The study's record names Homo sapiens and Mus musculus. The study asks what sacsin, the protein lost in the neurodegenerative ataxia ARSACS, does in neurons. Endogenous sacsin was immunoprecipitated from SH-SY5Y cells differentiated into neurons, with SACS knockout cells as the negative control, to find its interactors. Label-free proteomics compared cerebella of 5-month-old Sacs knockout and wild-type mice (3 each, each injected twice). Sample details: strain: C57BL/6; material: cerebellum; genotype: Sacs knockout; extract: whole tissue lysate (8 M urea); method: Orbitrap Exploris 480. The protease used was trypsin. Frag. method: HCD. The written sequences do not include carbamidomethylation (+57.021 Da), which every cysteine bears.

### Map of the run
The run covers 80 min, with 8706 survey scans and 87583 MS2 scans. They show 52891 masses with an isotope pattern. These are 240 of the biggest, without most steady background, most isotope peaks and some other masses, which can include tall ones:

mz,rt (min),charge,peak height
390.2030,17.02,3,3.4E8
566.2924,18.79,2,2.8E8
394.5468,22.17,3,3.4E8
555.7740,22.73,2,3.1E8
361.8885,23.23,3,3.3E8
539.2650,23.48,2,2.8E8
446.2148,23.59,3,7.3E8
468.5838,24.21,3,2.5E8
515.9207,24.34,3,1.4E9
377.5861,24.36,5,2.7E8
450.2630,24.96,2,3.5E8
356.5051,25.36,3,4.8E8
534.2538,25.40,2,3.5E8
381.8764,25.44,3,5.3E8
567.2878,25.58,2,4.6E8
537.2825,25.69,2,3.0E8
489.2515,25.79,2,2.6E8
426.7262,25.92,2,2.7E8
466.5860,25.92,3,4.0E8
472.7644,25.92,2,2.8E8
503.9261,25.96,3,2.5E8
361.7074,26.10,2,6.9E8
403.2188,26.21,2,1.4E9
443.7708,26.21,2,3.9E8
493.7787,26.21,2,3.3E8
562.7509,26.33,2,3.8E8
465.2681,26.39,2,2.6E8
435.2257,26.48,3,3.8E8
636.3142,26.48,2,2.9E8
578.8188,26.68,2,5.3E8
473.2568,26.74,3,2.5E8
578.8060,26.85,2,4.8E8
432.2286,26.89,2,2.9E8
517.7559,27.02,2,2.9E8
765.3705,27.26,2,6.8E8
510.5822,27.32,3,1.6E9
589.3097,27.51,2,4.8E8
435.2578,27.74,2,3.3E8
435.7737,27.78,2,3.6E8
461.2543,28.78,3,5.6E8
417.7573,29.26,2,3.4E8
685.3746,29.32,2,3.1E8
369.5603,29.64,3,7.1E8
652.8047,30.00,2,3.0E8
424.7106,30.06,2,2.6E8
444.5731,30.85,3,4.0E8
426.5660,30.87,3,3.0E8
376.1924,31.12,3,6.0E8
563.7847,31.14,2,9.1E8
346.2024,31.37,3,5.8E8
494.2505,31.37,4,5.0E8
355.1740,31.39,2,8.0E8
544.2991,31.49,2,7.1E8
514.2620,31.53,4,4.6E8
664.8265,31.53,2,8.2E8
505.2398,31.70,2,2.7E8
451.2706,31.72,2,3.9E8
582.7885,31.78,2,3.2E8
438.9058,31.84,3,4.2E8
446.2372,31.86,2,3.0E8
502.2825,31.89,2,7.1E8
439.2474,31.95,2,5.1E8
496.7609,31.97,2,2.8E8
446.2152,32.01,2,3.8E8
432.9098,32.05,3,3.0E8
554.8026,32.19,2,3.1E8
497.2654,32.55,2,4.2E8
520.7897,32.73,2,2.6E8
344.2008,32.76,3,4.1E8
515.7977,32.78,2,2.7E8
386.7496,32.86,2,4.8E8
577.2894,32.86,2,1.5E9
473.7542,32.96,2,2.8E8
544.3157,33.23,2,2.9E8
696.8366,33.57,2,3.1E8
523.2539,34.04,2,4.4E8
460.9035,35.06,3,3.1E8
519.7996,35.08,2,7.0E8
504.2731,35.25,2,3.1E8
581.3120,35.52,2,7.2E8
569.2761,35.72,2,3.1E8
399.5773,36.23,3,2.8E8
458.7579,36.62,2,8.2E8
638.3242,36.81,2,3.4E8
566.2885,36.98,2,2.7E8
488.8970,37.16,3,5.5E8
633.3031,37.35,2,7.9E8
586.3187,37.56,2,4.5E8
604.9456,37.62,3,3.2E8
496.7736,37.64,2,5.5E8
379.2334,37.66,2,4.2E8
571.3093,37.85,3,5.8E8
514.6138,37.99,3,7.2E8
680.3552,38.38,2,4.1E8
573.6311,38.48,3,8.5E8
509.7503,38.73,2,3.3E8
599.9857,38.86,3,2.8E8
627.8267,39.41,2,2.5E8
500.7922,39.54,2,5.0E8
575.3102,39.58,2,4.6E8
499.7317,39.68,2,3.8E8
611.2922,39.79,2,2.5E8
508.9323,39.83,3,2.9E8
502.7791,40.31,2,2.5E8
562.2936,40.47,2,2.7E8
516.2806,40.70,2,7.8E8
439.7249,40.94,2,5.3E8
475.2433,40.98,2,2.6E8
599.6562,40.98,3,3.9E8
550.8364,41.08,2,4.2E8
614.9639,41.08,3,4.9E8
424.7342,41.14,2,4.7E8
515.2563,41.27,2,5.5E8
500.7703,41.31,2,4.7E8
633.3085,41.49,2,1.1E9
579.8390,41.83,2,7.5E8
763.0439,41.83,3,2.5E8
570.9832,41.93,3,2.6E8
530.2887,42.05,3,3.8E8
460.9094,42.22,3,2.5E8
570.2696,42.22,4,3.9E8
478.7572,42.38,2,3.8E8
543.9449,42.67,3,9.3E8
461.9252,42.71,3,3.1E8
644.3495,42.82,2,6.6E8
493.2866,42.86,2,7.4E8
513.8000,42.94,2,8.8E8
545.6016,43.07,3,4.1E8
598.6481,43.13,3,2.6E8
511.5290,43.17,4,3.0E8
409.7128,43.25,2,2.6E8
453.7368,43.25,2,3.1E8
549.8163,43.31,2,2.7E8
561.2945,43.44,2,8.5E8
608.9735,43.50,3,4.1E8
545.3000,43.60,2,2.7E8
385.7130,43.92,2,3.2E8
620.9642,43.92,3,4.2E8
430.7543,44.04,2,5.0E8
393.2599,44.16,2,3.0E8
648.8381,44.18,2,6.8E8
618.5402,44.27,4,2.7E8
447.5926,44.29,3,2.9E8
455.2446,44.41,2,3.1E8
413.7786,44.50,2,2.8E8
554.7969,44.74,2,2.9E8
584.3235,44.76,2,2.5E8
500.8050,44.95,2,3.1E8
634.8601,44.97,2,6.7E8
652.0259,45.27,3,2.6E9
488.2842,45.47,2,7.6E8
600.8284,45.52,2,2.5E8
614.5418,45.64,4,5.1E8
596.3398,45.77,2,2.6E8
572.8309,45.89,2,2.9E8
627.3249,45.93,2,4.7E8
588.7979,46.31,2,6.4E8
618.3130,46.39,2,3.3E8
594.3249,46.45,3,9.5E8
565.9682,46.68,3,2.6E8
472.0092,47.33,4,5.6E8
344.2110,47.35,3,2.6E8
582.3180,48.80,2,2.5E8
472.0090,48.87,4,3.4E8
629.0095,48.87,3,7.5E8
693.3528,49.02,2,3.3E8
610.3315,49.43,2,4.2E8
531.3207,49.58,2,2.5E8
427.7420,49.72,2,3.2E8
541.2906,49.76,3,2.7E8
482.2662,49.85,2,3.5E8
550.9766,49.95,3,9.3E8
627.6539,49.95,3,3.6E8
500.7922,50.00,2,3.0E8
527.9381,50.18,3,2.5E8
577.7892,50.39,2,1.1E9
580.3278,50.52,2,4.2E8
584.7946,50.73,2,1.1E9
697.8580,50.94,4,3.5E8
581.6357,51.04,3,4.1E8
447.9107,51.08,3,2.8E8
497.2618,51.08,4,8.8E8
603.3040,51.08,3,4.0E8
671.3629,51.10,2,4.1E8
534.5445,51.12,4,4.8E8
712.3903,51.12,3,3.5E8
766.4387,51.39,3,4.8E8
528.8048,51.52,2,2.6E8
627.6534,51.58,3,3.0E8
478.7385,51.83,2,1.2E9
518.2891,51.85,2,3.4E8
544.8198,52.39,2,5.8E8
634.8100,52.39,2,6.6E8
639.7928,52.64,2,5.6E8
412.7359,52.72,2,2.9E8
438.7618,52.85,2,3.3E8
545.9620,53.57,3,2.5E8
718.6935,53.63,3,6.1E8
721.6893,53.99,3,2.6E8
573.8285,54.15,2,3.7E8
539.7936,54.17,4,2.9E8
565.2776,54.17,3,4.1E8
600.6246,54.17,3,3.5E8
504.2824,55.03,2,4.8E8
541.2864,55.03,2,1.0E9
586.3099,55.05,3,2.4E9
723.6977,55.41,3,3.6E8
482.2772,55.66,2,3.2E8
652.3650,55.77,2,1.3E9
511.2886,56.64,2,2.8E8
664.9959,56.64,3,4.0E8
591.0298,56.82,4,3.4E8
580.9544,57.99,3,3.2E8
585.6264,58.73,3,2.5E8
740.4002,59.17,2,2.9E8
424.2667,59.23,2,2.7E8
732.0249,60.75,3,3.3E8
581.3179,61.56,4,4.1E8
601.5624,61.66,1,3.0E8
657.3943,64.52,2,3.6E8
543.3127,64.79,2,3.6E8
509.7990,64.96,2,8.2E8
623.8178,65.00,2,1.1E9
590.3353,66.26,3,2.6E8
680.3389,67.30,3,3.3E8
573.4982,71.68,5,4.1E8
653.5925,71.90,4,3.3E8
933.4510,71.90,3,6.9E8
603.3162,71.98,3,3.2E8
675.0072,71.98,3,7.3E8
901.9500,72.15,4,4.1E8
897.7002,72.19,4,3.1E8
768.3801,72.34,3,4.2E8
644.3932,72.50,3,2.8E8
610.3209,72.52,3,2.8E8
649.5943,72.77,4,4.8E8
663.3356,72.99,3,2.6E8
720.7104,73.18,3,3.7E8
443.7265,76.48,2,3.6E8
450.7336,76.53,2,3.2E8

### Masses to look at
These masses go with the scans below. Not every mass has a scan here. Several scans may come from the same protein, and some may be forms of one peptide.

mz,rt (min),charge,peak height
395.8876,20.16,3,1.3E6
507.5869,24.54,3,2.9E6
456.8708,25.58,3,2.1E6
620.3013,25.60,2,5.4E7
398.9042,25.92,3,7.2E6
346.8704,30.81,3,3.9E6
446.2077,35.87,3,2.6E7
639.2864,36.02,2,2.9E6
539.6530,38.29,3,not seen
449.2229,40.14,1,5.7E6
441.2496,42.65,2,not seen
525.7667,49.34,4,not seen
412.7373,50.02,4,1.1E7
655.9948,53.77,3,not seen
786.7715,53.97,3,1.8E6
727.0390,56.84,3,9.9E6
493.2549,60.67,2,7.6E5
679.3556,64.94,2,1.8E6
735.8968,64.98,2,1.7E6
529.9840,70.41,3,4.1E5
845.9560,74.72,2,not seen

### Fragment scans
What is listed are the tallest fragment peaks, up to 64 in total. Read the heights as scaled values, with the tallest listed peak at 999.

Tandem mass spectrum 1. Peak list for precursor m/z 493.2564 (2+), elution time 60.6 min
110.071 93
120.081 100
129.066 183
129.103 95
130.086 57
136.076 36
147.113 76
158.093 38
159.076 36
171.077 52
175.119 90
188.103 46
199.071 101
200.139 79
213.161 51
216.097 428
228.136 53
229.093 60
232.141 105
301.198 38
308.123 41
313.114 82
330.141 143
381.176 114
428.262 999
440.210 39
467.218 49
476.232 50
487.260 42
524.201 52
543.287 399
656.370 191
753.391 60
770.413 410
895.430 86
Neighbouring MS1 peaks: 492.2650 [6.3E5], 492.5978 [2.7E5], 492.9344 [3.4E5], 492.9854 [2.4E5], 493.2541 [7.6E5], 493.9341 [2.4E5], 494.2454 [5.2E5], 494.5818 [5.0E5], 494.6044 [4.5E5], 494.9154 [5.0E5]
Putative IDs:
1. TNNIDPVGR (confidence 0.99)
Source protein: Guanine nucleotide-binding protein G(I)/G(S)/G(T) subunit beta-1 (Gnb1, P62874)
Explained peaks: 158.093 (y1-NH3+); 175.119 (y1+); 188.103 (a2+); 199.071 (b2-NH3+); 200.139 (internal-NI-CO); 216.097 (b2+); 228.136 (internal-NI); 229.093 (internal-NN); 232.141 (y2+); 313.114 (b3-NH3+); 330.141 (b3+); 428.262 (y4+); 543.287 (y5+); 656.370 (y6+); 753.391 (y7-NH3+); 770.413 (y7+)

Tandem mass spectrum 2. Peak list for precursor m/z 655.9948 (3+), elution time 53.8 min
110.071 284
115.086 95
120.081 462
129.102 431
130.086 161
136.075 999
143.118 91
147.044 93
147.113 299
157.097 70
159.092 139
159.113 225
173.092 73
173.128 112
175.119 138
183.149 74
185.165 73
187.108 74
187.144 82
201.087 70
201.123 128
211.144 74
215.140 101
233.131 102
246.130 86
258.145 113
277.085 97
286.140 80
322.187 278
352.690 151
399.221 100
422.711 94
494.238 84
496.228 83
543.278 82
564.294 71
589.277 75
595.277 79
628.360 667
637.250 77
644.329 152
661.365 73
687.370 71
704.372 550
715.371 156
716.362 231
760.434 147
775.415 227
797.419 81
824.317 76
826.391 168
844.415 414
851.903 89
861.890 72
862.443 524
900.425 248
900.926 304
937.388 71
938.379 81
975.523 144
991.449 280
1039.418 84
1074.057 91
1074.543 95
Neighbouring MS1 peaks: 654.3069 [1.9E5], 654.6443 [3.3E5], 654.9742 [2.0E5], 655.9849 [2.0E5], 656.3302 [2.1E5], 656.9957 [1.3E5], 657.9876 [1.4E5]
Putative IDs:
1. SRADLTAEM(+15.99)ISAPLGDFR (confidence 0.99)
Source protein: Cdc42 effector protein 4 (Cdc42ep4, Q9JM96)
Explained peaks: 120.081 (immonium F); 175.119 (y1+); 286.140 (internal-LGD); 322.187 (y2+); 352.690 (y6++); 422.711 (b8++); 494.238 (y4+); 496.228 (b9++); 644.329 (b6+); 704.372 (y6+); 715.371 (b7+); 775.415 (y7+); 826.391 (y15++); 844.415 (b8+); 862.443 (y8+); 975.523 (y9+); 991.449 (b9+)

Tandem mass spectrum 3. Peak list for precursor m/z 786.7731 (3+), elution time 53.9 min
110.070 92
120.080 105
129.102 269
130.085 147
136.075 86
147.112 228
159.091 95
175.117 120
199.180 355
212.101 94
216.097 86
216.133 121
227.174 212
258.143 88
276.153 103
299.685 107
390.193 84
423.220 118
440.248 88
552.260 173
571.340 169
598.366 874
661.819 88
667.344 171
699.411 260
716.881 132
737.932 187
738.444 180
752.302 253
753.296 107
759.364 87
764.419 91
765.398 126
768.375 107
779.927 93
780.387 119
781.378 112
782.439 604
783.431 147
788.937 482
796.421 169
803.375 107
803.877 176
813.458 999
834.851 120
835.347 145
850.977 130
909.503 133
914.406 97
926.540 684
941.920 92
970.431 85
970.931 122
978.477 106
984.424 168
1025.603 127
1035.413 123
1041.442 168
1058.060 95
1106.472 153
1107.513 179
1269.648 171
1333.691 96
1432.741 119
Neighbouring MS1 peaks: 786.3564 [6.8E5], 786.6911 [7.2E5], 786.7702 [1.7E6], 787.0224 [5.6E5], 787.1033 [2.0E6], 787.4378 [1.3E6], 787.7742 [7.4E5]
Putative IDs:
1. LLSKEPNPPIDEVINTPGVVAR (confidence 0.90)
Source protein: Importin subunit alpha-5 (Kpna1, Q60960)
Explained peaks: 175.117 (y1+); 199.180 (a2+); 212.101 (internal-PN); 216.097 (internal-NT); 216.133 (internal-SK); 227.174 (b2+); 258.143 (internal-KE); 299.685 (y6++); 423.220 (internal-PPID); 440.248 (b8++); 552.260 (internal-PPIDE); 571.340 (b5+); 598.366 (y6+); 667.344 (b12++); 699.411 (y7+); 716.881 (b13++); 764.419 (b7-H2O+); 765.398 (b7-NH3+); 779.927 (y15-H2O++); 782.439 (b7+); 788.937 (y15++); 796.421 (y8-NH3+); 813.458 (y8+); 909.503 (y9-NH3+); 926.540 (y9+); 1025.603 (y10+); 1058.060 (y20-NH3++); 1269.648 (y12+); 1333.691 (b12+); 1432.741 (b13+)

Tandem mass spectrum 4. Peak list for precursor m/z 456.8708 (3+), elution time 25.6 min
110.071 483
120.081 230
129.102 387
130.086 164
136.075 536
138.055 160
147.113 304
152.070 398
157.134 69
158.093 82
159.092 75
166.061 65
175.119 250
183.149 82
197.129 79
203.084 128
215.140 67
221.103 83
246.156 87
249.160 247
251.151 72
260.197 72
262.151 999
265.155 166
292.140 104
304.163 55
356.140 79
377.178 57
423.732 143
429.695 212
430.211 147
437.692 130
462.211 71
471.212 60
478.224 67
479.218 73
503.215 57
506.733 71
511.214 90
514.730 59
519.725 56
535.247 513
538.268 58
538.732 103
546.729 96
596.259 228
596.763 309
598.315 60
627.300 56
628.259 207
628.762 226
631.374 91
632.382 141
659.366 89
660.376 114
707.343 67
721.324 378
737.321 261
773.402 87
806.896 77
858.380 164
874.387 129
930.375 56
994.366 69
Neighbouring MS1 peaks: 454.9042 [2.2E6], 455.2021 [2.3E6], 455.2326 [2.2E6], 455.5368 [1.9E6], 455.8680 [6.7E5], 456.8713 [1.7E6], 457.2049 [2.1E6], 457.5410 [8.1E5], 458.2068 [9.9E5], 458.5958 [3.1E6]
Putative IDs:
1. IYAM(+31.99)HWGTDSR (confidence 0.90)
Source protein: Guanine nucleotide-binding protein G(I)/G(S)/G(T) subunit beta-1 (Gnb1, P62874) (or a close relative)
Explained peaks: 110.071 (immonium H); 136.075 (immonium Y); 158.093 (y1-NH3+); 159.092 (immonium W); 175.119 (y1+); 249.160 (a2+); 262.151 (y2+); 377.178 (y3+); 429.695 (y7++); 478.224 (y4+); 535.247 (y5+); 546.729 (y9++); 628.259 (y10++); 628.762 (y10++ isotope); 721.324 (y6+); 858.380 (y7+)

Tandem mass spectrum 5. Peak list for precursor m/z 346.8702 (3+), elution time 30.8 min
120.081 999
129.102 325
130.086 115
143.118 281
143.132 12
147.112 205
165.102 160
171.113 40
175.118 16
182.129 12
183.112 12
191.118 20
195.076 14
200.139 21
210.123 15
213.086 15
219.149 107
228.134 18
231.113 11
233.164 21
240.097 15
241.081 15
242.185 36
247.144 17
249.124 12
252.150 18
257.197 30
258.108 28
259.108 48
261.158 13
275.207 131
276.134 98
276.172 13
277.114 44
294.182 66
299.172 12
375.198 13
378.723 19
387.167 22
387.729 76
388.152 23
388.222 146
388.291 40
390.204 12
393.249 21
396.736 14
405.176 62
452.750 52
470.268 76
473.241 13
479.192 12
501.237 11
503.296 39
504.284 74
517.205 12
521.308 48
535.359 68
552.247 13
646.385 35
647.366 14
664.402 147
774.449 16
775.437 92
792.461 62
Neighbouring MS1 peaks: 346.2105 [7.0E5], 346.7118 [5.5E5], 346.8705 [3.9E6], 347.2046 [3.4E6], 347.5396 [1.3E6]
Putative IDs:
1. VFQEFIKK (confidence 0.99)
Source protein: Annexin A6 (Anxa6, P14824)
Explained peaks: 120.081 (immonium F); 129.102 (y1-H2O+); 130.086 (y1-NH3+); 147.112 (y1+); 219.149 (a2+); 233.164 (internal-FI-CO); 240.097 (internal-QE-H2O); 242.185 (internal-IK); 247.144 (b2+); 257.197 (y2-H2O+); 258.108 (internal-QE); 261.158 (internal-FI); 275.207 (y2+); 276.134 (internal-FQ); 375.198 (b3+); 387.167 (internal-FQE-H2O); 387.729 (y6-H2O++); 388.222 (y6-NH3++); 388.291 (y3+); 390.204 (internal-EFI); 396.736 (y6++); 405.176 (internal-FQE); 470.268 (y7++); 535.359 (y4+); 552.247 (internal-FQEF); 646.385 (y5-H2O+); 664.402 (y5+); 774.449 (y6-H2O+); 775.437 (y6-NH3+); 792.461 (y6+)

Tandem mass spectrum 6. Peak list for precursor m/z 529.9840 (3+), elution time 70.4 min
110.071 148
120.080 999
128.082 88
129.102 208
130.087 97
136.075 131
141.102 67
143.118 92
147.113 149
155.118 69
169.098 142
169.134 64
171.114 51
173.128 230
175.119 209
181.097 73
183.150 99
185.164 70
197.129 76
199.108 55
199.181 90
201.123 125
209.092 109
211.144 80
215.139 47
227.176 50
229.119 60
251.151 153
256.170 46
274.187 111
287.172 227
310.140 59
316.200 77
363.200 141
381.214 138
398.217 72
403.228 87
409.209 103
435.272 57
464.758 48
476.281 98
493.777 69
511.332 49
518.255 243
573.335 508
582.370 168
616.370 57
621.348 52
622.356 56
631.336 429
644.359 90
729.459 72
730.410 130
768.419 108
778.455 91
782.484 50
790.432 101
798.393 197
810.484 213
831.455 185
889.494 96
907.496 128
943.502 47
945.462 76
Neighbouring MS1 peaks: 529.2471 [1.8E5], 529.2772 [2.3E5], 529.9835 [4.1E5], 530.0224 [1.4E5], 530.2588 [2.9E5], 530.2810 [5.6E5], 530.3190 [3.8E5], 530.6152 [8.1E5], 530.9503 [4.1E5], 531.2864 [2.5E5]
Putative IDs:
1. RILQAVEFPFLVR (confidence 0.99)
Source protein: cAMP-dependent protein kinase catalytic subunit beta (Prkacb, P68181)
Explained peaks: 120.080 (immonium F); 175.119 (y1+); 256.170 (b4++); 274.187 (y2+); 316.200 (y5++); 381.214 (y6-NH3++); 511.332 (b4+); 582.370 (b5+); 778.455 (y6+); 782.484 (a7+); 810.484 (b7+); 889.494 (y7-H2O+); 907.496 (y7+)

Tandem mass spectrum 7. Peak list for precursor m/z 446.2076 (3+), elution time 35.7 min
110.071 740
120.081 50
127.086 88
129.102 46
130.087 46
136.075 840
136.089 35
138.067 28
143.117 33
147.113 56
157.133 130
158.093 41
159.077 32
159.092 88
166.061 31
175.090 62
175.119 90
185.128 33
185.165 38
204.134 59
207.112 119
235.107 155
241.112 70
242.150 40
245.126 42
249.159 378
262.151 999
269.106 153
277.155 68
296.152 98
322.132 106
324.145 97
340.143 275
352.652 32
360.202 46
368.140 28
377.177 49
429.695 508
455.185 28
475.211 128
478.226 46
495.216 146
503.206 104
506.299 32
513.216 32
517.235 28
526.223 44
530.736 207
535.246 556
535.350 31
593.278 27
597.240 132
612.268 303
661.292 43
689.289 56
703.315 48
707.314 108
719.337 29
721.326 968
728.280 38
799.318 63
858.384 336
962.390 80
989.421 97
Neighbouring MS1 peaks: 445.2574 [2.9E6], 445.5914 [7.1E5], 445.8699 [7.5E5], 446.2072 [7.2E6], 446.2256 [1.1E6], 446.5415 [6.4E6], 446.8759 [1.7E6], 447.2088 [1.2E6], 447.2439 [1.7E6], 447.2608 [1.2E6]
Relative to scan 4, this peptide measures about 31.99 Da lighter. Shared peaks include scan 4's y1+, y2+, y3+, y4+, y5+, y6+, y7+ and y7++. Shifted by that mass, divided by the ion's charge: scan 4's y9++ to 530.736, y10++ to 612.268.
Putative IDs:
1. IYAMHWGTDSR (confidence 0.99)
Source protein: Guanine nucleotide-binding protein G(I)/G(S)/G(T) subunit beta-1 (Gnb1, P62874) (or a close relative)
Explained peaks: 110.071 (immonium H); 136.075 (immonium Y); 158.093 (y1-NH3+); 159.077 (internal-GT); 159.092 (immonium W); 175.119 (y1+); 207.112 (internal-YA-CO); 235.107 (internal-YA); 241.112 (internal-MH-CO); 245.126 (y2-NH3+); 249.159 (a2+); 262.151 (y2+); 269.106 (internal-MH); 277.155 (b2+); 296.152 (internal-HW-CO); 324.145 (internal-HW); 340.143 (internal-AMH); 352.652 (y6-NH3++); 377.177 (y3+); 429.695 (y7++); 455.185 (internal-MHW); 478.226 (y4+); 495.216 (y8++); 503.206 (internal-YAMH); 517.235 (y5-H2O+); 526.223 (internal-AMHW); 530.736 (y9++); 535.246 (y5+); 612.268 (y10++); 703.315 (y6-H2O+); 721.326 (y6+); 858.384 (y7+); 989.421 (y8+)

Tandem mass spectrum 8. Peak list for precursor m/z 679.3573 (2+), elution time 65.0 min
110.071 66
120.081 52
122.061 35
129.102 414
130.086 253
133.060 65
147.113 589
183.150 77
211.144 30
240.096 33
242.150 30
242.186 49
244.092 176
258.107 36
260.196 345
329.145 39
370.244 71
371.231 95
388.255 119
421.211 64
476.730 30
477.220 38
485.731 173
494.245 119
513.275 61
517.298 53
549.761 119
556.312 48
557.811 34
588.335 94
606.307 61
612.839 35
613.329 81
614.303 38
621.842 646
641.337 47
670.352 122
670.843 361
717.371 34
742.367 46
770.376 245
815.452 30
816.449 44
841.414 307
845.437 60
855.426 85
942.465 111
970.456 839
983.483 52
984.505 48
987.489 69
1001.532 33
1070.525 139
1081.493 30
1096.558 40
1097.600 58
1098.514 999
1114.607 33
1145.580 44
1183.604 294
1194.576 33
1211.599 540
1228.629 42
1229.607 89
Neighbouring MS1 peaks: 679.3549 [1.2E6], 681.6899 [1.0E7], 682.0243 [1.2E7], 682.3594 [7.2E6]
Putative IDs:
1. DQLRQEAEQLK (confidence 0.99)
Source protein: Guanine nucleotide-binding protein G(I)/G(S)/G(T) subunit beta-1 (Gnb1, P62874)
Explained peaks: 129.102 (y1-H2O+); 130.086 (y1-NH3+); 147.113 (y1+); 240.096 (internal-QE-H2O); 242.150 (internal-QL); 242.186 (y2-H2O+); 244.092 (b2+); 258.107 (internal-QE); 260.196 (y2+); 329.145 (internal-QEA); 370.244 (y3-H2O+); 371.231 (y3-NH3+); 388.255 (y3+); 421.211 (b7++); 476.730 (b8-H2O++); 477.220 (b8-NH3++); 485.731 (b8++); 513.275 (b4+); 517.298 (y4+); 549.761 (b9++); 557.811 (y9++); 588.335 (y5+); 606.307 (b10++); 612.839 (y10-H2O++); 613.329 (y10-NH3++); 621.842 (y10++); 641.337 (b5+); 670.352 (parent-H2O++); 670.843 (parent-NH3++); 717.371 (y6+); 770.376 (b6+); 841.414 (b7+); 845.437 (y7+); 942.465 (a8+); 970.456 (b8+); 984.505 (y8-NH3+); 1001.532 (y8+); 1070.525 (a9+); 1081.493 (b9-NH3+); 1097.600 (y9-NH3+); 1098.514 (b9+); 1183.604 (a10+); 1194.576 (b10-NH3+); 1211.599 (b10+)

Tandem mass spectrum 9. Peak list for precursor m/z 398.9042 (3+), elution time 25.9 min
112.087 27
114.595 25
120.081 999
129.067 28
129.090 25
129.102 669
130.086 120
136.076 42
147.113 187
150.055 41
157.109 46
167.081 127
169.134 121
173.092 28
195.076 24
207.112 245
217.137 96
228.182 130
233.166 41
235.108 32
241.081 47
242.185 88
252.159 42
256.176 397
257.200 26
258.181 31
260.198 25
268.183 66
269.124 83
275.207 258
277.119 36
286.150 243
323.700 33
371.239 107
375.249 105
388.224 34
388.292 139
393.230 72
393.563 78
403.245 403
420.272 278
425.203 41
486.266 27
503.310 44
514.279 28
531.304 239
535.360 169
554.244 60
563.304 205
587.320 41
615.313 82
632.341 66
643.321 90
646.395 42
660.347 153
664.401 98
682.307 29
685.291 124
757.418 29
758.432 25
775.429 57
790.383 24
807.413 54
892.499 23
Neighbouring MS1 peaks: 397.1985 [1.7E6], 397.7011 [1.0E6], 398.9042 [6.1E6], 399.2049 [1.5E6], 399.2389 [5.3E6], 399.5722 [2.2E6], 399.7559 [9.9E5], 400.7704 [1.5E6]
Relative to scan 5, this peptide measures about 156.10 Da heavier. Recurring here: scan 5's y1+, y2+, y3+, y4+ and y5+. Shifted by that mass: that scan's b2+ to 403.245 (b3+ here), b3+ to 531.304 (b4+ here).
Putative IDs:
1. RVFQEFIKK (confidence 0.99)
Source protein: Annexin A6 (Anxa6, P14824)
Explained peaks: 112.087 (immonium R-NH3); 120.081 (b2-NH3++); 129.102 (y1-H2O+); 130.086 (y1-NH3+); 147.113 (y1+); 228.182 (a2+); 242.185 (internal-IK); 256.176 (b2+); 258.181 (y2-NH3+); 268.183 (y4++); 275.207 (y2+); 277.119 (internal-EF); 323.700 (y5-H2O++); 375.249 (a3+); 388.224 (y6-NH3++); 388.292 (y3+); 393.230 (parent-NH3+++); 393.563 (parent-NH3+++ isotope); 403.245 (b3+); 503.310 (a4+); 514.279 (b4-NH3+); 531.304 (b4+); 535.360 (y4+); 643.321 (b5-NH3+); 646.395 (y5-H2O+); 660.347 (b5+); 664.401 (y5+); 775.429 (y6-NH3+); 790.383 (b6-NH3+); 807.413 (b6+)

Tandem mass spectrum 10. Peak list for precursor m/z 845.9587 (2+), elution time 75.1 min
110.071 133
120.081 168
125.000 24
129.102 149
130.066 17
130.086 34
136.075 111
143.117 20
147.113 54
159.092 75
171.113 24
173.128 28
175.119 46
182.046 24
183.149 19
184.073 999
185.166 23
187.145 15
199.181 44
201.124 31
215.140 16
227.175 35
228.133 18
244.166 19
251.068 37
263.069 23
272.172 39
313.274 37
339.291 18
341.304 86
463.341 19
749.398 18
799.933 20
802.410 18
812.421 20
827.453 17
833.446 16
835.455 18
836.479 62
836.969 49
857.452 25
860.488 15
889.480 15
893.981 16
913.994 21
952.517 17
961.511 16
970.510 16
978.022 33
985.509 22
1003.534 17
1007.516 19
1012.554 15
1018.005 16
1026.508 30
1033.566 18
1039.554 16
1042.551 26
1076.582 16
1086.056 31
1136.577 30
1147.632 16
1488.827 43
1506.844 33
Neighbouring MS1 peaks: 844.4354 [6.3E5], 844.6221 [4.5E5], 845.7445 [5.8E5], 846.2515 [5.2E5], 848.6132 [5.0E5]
Putative IDs: no reliable match

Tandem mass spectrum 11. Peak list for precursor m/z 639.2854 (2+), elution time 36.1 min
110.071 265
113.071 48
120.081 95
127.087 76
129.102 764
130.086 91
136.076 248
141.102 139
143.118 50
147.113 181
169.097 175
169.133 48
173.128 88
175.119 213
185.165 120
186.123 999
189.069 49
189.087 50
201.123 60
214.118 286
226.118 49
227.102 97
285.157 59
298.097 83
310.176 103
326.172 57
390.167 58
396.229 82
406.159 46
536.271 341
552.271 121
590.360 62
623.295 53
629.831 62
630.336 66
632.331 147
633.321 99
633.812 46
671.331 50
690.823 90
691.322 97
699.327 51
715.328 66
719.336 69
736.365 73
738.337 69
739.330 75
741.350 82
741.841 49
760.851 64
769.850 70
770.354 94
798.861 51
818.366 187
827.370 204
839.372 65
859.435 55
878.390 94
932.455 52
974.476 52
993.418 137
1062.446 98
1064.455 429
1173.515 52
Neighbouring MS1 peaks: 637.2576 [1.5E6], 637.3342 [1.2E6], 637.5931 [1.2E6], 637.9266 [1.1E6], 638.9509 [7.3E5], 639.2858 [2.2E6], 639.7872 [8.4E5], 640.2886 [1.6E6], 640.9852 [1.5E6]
Putative IDs:
1. NVADYYP(+15.99)EYK (confidence 0.65)
2. anything else (confidence 0.35)
Source protein: V-type proton ATPase subunit d 1 (Atp6v0d1, P51863), if the peptide is right
Explained peaks: 129.102 (y1-H2O+); 130.086 (y1-NH3+); 136.076 (immonium Y); 147.113 (y1+); 186.123 (a2+); 214.118 (b2+); 285.157 (b3+); 310.176 (y2+); 406.159 (internal-YP(+15.99)E); 552.271 (y4+); 715.328 (y5+); 878.390 (y6+); 993.418 (y7+); 1064.455 (y8+)

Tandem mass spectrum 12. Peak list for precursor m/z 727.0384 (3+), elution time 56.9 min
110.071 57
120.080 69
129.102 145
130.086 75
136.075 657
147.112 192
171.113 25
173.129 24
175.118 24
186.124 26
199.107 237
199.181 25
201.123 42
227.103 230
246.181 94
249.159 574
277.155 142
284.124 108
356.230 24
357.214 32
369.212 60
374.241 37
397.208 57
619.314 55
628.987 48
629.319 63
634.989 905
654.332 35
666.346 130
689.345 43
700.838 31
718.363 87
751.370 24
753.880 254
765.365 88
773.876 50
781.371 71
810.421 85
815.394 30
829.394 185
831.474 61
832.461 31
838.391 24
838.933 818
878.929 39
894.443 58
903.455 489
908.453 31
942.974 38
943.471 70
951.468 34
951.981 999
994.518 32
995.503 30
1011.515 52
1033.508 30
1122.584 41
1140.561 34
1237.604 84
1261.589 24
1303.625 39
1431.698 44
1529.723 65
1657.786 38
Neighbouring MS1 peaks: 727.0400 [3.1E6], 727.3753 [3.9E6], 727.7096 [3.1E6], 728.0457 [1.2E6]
Putative IDs:
1. LYPEGLAQLARADDYEQVK (confidence 0.99)
Source protein: V-type proton ATPase subunit d 1 (Atp6v0d1, P51863)
Explained peaks: 129.102 (y1-H2O+); 130.086 (y1-NH3+); 136.075 (immonium Y); 147.112 (y1+); 171.113 (internal-GL); 199.107 (internal-PE-CO); 227.103 (internal-PE); 246.181 (y2+); 249.159 (a2+); 277.155 (b2+); 284.124 (internal-PEG); 356.230 (y3-H2O+); 357.214 (y3-NH3+); 374.241 (y3+); 397.208 (internal-PEGL); 634.989 (y17+++); 654.332 (y11++); 666.346 (y5+); 689.345 (y18+++); 718.363 (y12++); 753.880 (y13++); 781.371 (y6+); 810.421 (y14++); 942.974 (y17-H2O++); 943.471 (y17-NH3++); 951.981 (y17++); 1033.508 (y18++)

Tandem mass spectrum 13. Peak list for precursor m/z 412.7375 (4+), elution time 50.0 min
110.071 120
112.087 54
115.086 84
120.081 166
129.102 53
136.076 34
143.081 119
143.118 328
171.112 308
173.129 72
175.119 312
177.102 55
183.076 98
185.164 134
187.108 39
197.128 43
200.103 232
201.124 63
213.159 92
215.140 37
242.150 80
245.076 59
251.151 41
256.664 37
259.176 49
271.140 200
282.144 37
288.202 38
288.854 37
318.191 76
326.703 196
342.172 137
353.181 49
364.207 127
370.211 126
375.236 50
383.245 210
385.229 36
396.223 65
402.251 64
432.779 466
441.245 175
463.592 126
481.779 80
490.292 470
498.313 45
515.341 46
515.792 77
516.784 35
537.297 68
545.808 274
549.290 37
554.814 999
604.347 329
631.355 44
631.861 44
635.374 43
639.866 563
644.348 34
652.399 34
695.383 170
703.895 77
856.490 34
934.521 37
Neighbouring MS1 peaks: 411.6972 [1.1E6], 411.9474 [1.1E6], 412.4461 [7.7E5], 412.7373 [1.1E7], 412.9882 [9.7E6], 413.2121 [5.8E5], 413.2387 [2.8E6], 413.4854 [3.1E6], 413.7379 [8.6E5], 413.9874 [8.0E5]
Putative IDs:
1. VAAQAVEDVLHIARR (confidence 0.99)
Source protein: NAD kinase 2, mitochondrial (Nadk2, Q8C5H8)
Explained peaks: 110.071 (immonium H); 112.087 (immonium R-NH3); 115.086 (internal-AA-CO); 143.081 (internal-AA); 143.118 (a2+); 171.112 (b2+); 175.119 (y1+); 185.164 (internal-VL-CO); 200.103 (internal-AQ); 213.159 (internal-VL); 242.150 (b3+); 245.076 (internal-ED); 251.151 (internal-LH); 271.140 (internal-AAQ); 288.854 (y7+++); 318.191 (y5-NH3++); 326.703 (y5++); 353.181 (b4-NH3+); 370.211 (b4+); 383.245 (y6++); 385.229 (y3-NH3+); 432.779 (y7++); 441.245 (b5+); 481.779 (y8-NH3++); 490.292 (y8++); 498.313 (y4-NH3+); 515.341 (y4+); 545.808 (y9-H2O++); 554.814 (y9++); 604.347 (y10++); 631.355 (y11-NH3++); 631.861 (y11-NH3++ isotope); 635.374 (y5-NH3+); 639.866 (y11++); 652.399 (y5+); 695.383 (y12-NH3++); 703.895 (y12++)

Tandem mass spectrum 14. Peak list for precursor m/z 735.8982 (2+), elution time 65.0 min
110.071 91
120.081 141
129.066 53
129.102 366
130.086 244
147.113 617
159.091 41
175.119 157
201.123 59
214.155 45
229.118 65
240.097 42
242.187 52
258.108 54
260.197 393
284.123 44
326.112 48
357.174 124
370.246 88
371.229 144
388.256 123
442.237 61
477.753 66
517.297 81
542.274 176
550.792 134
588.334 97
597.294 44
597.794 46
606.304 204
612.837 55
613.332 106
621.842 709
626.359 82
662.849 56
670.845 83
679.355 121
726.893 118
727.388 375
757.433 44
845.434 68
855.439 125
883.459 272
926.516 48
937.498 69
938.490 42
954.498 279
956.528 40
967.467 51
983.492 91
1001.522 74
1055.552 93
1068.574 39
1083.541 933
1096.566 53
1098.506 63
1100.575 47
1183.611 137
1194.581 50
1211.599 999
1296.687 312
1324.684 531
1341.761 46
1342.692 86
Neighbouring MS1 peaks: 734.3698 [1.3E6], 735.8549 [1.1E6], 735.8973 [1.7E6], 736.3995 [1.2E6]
Against scan 8, this peptide measures about 113.08 Da heavier. Shared peaks include scan 8's y1+, y2+, y3+, y4+, y5+, y7+ and y10++. Moved by the same mass, divided by the ion's charge: scan 8's b2+ to 357.174 (b3+ here), b4+ to 626.359 (b5+ here), b6+ to 883.459 (b7+ here), b7+ to 954.498 (b8+ here), b7++ to 477.753 (b8++ here).
Putative IDs:
1. LDQLRQEAEQLK (confidence 0.99)
Source protein: Guanine nucleotide-binding protein G(I)/G(S)/G(T) subunit beta-1 (Gnb1, P62874)
Explained peaks: 129.102 (y1-H2O+); 130.086 (y1-NH3+); 147.113 (y1+); 201.123 (a2+); 229.118 (b2+); 240.097 (internal-QE-H2O); 242.187 (y2-H2O+); 258.108 (internal-QE); 260.197 (y2+); 357.174 (b3+); 370.246 (y3-H2O+); 371.229 (y3-NH3+); 388.256 (y3+); 442.237 (b7++); 477.753 (b8++); 517.297 (y4+); 542.274 (b9++); 588.334 (y5+); 597.294 (b10-H2O++); 597.794 (b10-NH3++); 606.304 (b10++); 612.837 (y10-H2O++); 613.332 (y10-NH3++); 621.842 (y10++); 626.359 (b5+); 662.849 (b11++); 670.845 (y11-NH3++); 679.355 (y11++); 726.893 (parent-H2O++); 727.388 (parent-NH3++); 845.434 (y7+); 883.459 (b7+); 954.498 (b8+); 1055.552 (a9+); 1083.541 (b9+); 1183.611 (a10+); 1194.581 (b10-NH3+); 1211.599 (b10+); 1296.687 (a11+); 1324.684 (b11+)

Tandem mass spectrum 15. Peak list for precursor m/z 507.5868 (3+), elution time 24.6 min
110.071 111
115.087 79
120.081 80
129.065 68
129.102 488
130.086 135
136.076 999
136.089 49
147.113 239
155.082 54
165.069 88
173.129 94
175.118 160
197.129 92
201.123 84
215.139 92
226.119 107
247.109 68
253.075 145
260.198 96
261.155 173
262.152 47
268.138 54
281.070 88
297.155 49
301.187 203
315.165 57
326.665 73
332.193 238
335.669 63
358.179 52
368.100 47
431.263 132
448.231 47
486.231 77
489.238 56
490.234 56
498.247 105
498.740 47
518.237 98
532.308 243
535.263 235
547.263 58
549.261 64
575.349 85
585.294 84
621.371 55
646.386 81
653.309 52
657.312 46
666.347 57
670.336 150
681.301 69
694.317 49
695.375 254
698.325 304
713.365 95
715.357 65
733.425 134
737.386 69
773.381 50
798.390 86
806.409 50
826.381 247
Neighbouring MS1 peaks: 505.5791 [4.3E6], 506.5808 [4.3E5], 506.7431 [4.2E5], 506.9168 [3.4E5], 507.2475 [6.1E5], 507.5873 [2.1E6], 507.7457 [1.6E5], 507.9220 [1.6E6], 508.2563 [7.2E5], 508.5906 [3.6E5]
Putative IDs:
1. QRYSYQYTVANK (confidence 0.99)
Source protein: Endoplasmic reticulum-Golgi intermediate compartment protein 1 (Ergic1, Q9DC16)
Explained peaks: 129.102 (y1-H2O+); 130.086 (y1-NH3+); 136.076 (immonium Y); 147.113 (y1+); 173.129 (internal-TV-CO); 201.123 (internal-TV); 261.155 (y2+); 268.138 (b4++); 315.165 (y3-NH3+); 332.193 (y3+); 431.263 (y4+); 448.231 (b3+); 486.231 (b7-H2O++); 518.237 (b4-NH3+); 532.308 (y5+); 535.263 (b4+); 670.336 (a5+); 681.301 (b5-NH3+); 695.375 (y6+); 698.325 (b5+); 798.390 (a6+); 806.409 (y7-NH3+); 826.381 (b6+)

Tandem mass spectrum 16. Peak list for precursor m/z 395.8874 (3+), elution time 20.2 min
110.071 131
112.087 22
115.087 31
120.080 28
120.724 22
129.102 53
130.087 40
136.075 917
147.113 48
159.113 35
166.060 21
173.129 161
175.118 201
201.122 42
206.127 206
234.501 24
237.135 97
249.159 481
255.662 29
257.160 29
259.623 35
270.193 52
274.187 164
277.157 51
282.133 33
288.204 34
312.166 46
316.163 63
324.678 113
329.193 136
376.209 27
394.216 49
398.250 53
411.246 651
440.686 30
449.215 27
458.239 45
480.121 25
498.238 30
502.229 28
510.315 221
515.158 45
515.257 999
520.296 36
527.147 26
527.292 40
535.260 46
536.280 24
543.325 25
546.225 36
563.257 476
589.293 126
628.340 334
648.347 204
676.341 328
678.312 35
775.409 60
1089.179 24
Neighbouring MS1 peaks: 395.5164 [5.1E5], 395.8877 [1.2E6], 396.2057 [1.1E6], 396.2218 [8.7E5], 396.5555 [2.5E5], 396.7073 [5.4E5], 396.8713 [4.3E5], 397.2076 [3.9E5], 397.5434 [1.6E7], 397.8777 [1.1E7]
Putative IDs:
1. YRENIVHVR (confidence 0.99)
Source protein: Rab GTPase-binding effector protein 1 (Rabep1, O35551)
Explained peaks: 110.071 (immonium H); 112.087 (immonium R-NH3); 136.075 (immonium Y); 175.118 (y1+); 206.127 (y3++); 237.135 (internal-VH); 255.662 (y4++); 257.160 (y2-NH3+); 274.187 (y2+); 282.133 (b4++); 394.216 (y3-NH3+); 411.246 (y3+); 449.215 (b3+); 510.315 (y4+); 535.260 (a4+); 563.257 (b4+); 648.347 (a5+); 676.341 (b5+); 775.409 (b6+)

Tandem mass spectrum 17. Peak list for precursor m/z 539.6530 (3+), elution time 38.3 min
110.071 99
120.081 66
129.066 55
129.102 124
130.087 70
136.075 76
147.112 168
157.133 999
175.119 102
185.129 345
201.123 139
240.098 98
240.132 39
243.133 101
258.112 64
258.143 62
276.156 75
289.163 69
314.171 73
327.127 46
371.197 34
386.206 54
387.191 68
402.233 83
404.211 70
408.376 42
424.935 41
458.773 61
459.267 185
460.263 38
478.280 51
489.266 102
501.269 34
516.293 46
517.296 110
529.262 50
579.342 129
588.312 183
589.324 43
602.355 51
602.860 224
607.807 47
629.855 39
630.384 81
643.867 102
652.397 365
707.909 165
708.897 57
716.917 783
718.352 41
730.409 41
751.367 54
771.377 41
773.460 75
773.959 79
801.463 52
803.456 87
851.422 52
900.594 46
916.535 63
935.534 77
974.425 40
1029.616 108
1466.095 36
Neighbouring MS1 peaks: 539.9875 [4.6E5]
Putative IDs:
1. ALEVIRPAHILQEK (confidence 0.95)
Source protein: Eukaryotic translation initiation factor 3 subunit A (Eif3a, P23116)
Explained peaks: 110.071 (immonium H); 129.102 (y1-H2O+); 130.087 (y1-NH3+); 147.112 (y1+); 157.133 (a2+); 185.129 (b2+); 243.133 (internal-LE); 258.143 (y2-H2O+); 276.156 (y2+); 314.171 (b3+); 386.206 (y3-H2O+); 387.191 (y3-NH3+); 404.211 (y3+); 459.267 (y8-H2O++); 478.280 (y12+++); 517.296 (y4+); 602.860 (y10++); 630.384 (y5+); 652.397 (y11++); 707.909 (y12-H2O++); 716.917 (y12++); 773.460 (y13++); 773.959 (y13++ isotope); 935.534 (y8+)

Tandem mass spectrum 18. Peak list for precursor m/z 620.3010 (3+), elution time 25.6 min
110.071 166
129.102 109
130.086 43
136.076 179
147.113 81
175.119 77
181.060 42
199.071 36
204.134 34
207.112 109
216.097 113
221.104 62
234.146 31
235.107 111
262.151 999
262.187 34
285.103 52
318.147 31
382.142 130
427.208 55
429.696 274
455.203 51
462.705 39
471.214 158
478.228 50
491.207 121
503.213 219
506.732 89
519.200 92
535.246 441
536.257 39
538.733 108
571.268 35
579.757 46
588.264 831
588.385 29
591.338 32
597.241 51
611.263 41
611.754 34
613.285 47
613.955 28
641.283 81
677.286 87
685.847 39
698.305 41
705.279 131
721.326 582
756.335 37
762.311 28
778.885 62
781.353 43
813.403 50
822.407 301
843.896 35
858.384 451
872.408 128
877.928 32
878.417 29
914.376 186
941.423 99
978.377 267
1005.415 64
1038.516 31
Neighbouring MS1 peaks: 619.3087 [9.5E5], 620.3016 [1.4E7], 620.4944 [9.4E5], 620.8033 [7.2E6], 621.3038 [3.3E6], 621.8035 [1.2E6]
Compared with scan 7, this peptide measures about 522.28 Da heavier. Recurring here: scan 7's y1+, y2+, y4+, y5+, y6+, y7+ and y7++.
Putative IDs:
1. GHLAKIYAM(+15.99)HWGTDSR (confidence 0.90)
Source protein: Guanine nucleotide-binding protein G(I)/G(S)/G(T) subunit beta-1 (Gnb1, P62874) (or a close relative)
Explained peaks: 110.071 (immonium H); 136.076 (immonium Y); 175.119 (y1+); 207.112 (internal-YA-CO); 235.107 (internal-YA); 262.151 (y2+); 285.103 (internal-M(+15.99)H); 382.142 (internal-YAM(+15.99)); 429.696 (y7++); 471.214 (y8-CH4SO++); 478.228 (y4+); 503.213 (y8++); 506.732 (y9-CH4SO++); 519.200 (internal-YAM(+15.99)H); 535.246 (y5+); 538.733 (y9++); 611.263 (y10-H2O++); 611.754 (y10-NH3++); 721.326 (y6+); 858.384 (y7+); 941.423 (y8-CH4SO+); 1005.415 (y8+)

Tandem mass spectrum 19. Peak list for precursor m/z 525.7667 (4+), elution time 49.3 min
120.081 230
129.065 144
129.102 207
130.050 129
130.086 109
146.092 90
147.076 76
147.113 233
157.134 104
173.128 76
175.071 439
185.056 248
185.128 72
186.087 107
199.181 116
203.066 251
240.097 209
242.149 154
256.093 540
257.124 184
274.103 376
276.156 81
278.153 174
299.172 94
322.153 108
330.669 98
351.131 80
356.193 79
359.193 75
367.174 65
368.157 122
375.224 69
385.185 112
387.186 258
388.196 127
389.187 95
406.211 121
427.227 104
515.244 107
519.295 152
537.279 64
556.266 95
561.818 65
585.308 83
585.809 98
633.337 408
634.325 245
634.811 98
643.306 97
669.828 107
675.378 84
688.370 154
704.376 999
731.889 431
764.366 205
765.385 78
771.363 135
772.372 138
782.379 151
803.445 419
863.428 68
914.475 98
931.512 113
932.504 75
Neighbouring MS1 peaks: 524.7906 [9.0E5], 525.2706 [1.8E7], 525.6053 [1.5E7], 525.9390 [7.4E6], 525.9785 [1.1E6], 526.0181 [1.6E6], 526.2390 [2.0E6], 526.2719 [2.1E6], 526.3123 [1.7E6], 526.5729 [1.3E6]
Putative IDs:
1. QQLGPNSGEVESHLSFLEK selected as M+1 (confidence 0.70)
2. anything else (confidence 0.30)
Source protein: Apolipoprotein A-IV (Apoa4, P06728), if the peptide is right
Explained peaks: 120.081 (immonium F); 129.102 (y1-H2O+); 130.086 (y1-NH3+); 147.113 (y1+); 240.097 (b2-NH3+); 257.124 (b2+); 276.156 (y2+); 427.227 (b4+); 585.809 (y10-H2O++); 764.366 (b8-H2O+); 782.379 (b8+)

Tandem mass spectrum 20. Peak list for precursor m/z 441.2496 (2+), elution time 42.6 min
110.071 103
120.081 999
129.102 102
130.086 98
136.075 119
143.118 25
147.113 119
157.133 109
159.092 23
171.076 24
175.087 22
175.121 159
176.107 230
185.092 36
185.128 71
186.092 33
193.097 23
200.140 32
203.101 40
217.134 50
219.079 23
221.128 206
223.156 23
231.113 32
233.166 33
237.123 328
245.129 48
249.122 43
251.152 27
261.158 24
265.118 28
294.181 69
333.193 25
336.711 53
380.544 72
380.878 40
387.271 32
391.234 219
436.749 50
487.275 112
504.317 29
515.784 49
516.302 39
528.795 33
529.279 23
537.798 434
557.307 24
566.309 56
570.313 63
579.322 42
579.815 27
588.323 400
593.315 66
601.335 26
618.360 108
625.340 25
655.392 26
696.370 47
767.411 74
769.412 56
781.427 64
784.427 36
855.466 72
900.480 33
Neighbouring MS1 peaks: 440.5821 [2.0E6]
Putative IDs:
1. MVFLPFK (confidence 0.80)
2. anything else (confidence 0.20)
Source protein: Uncharacterized protein (Gm19692, Q8C366), if the peptide is right
Explained peaks: 120.081 (immonium F); 129.102 (y1-H2O+); 130.086 (y1-NH3+); 147.113 (y1+); 294.181 (y2+); 391.234 (y3+); 504.317 (y4+); 570.313 (b5-H2O+); 588.323 (b5+)

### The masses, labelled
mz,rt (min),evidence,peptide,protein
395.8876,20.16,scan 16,YRENIVHVR,Rabep1
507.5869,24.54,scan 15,QRYSYQYTVANK,Ergic1
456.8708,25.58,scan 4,IYAM(+31.99)HWGTDSR,Gnb1 (or a close relative)
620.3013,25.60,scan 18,GHLAKIYAM(+15.99)HWGTDSR,Gnb1 (or a close relative)
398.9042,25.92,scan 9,RVFQEFIKK,Anxa6
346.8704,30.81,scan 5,VFQEFIKK,Anxa6
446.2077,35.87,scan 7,IYAMHWGTDSR,Gnb1 (or a close relative)
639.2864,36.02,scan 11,NVADYYP(+15.99)EYK (uncertain),"Atp6v0d1, if the peptide is right"
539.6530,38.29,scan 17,ALEVIRPAHILQEK,Eif3a
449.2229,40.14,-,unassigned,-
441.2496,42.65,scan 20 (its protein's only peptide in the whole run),MVFLPFK (uncertain),"Uncharacterized protein (Q8C366), if the peptide is right (rests on one peptide)"
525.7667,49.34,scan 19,QQLGPNSGEVESHLSFLEK selected as M+1 (uncertain),"Apoa4, if the peptide is right"
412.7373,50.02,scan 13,VAAQAVEDVLHIARR,Nadk2
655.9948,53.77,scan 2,SRADLTAEM(+15.99)ISAPLGDFR,Cdc42ep4
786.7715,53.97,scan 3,LLSKEPNPPIDEVINTPGVVAR,Kpna1
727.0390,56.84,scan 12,LYPEGLAQLARADDYEQVK,Atp6v0d1
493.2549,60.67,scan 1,TNNIDPVGR,Gnb1
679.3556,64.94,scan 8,DQLRQEAEQLK,Gnb1
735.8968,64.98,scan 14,LDQLRQEAEQLK,Gnb1
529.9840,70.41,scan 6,RILQAVEFPFLVR,Prkacb
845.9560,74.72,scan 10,unassigned,-

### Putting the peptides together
- Scans 1, 4, 7, 8, 14 and 18: 5 peptides of Guanine nucleotide-binding protein G(I)/G(S)/G(T) subunit beta-1 (Gnb1, P62874). These scans cover residues 4-15, 34-42 and 53-68 of its 340 residues. 2 of the peptides could also come from a close relative.
- Scans 5 and 9: 2 peptides of Annexin A6 (Anxa6, P14824). These scans cover residues 561-569 of its 673 residues.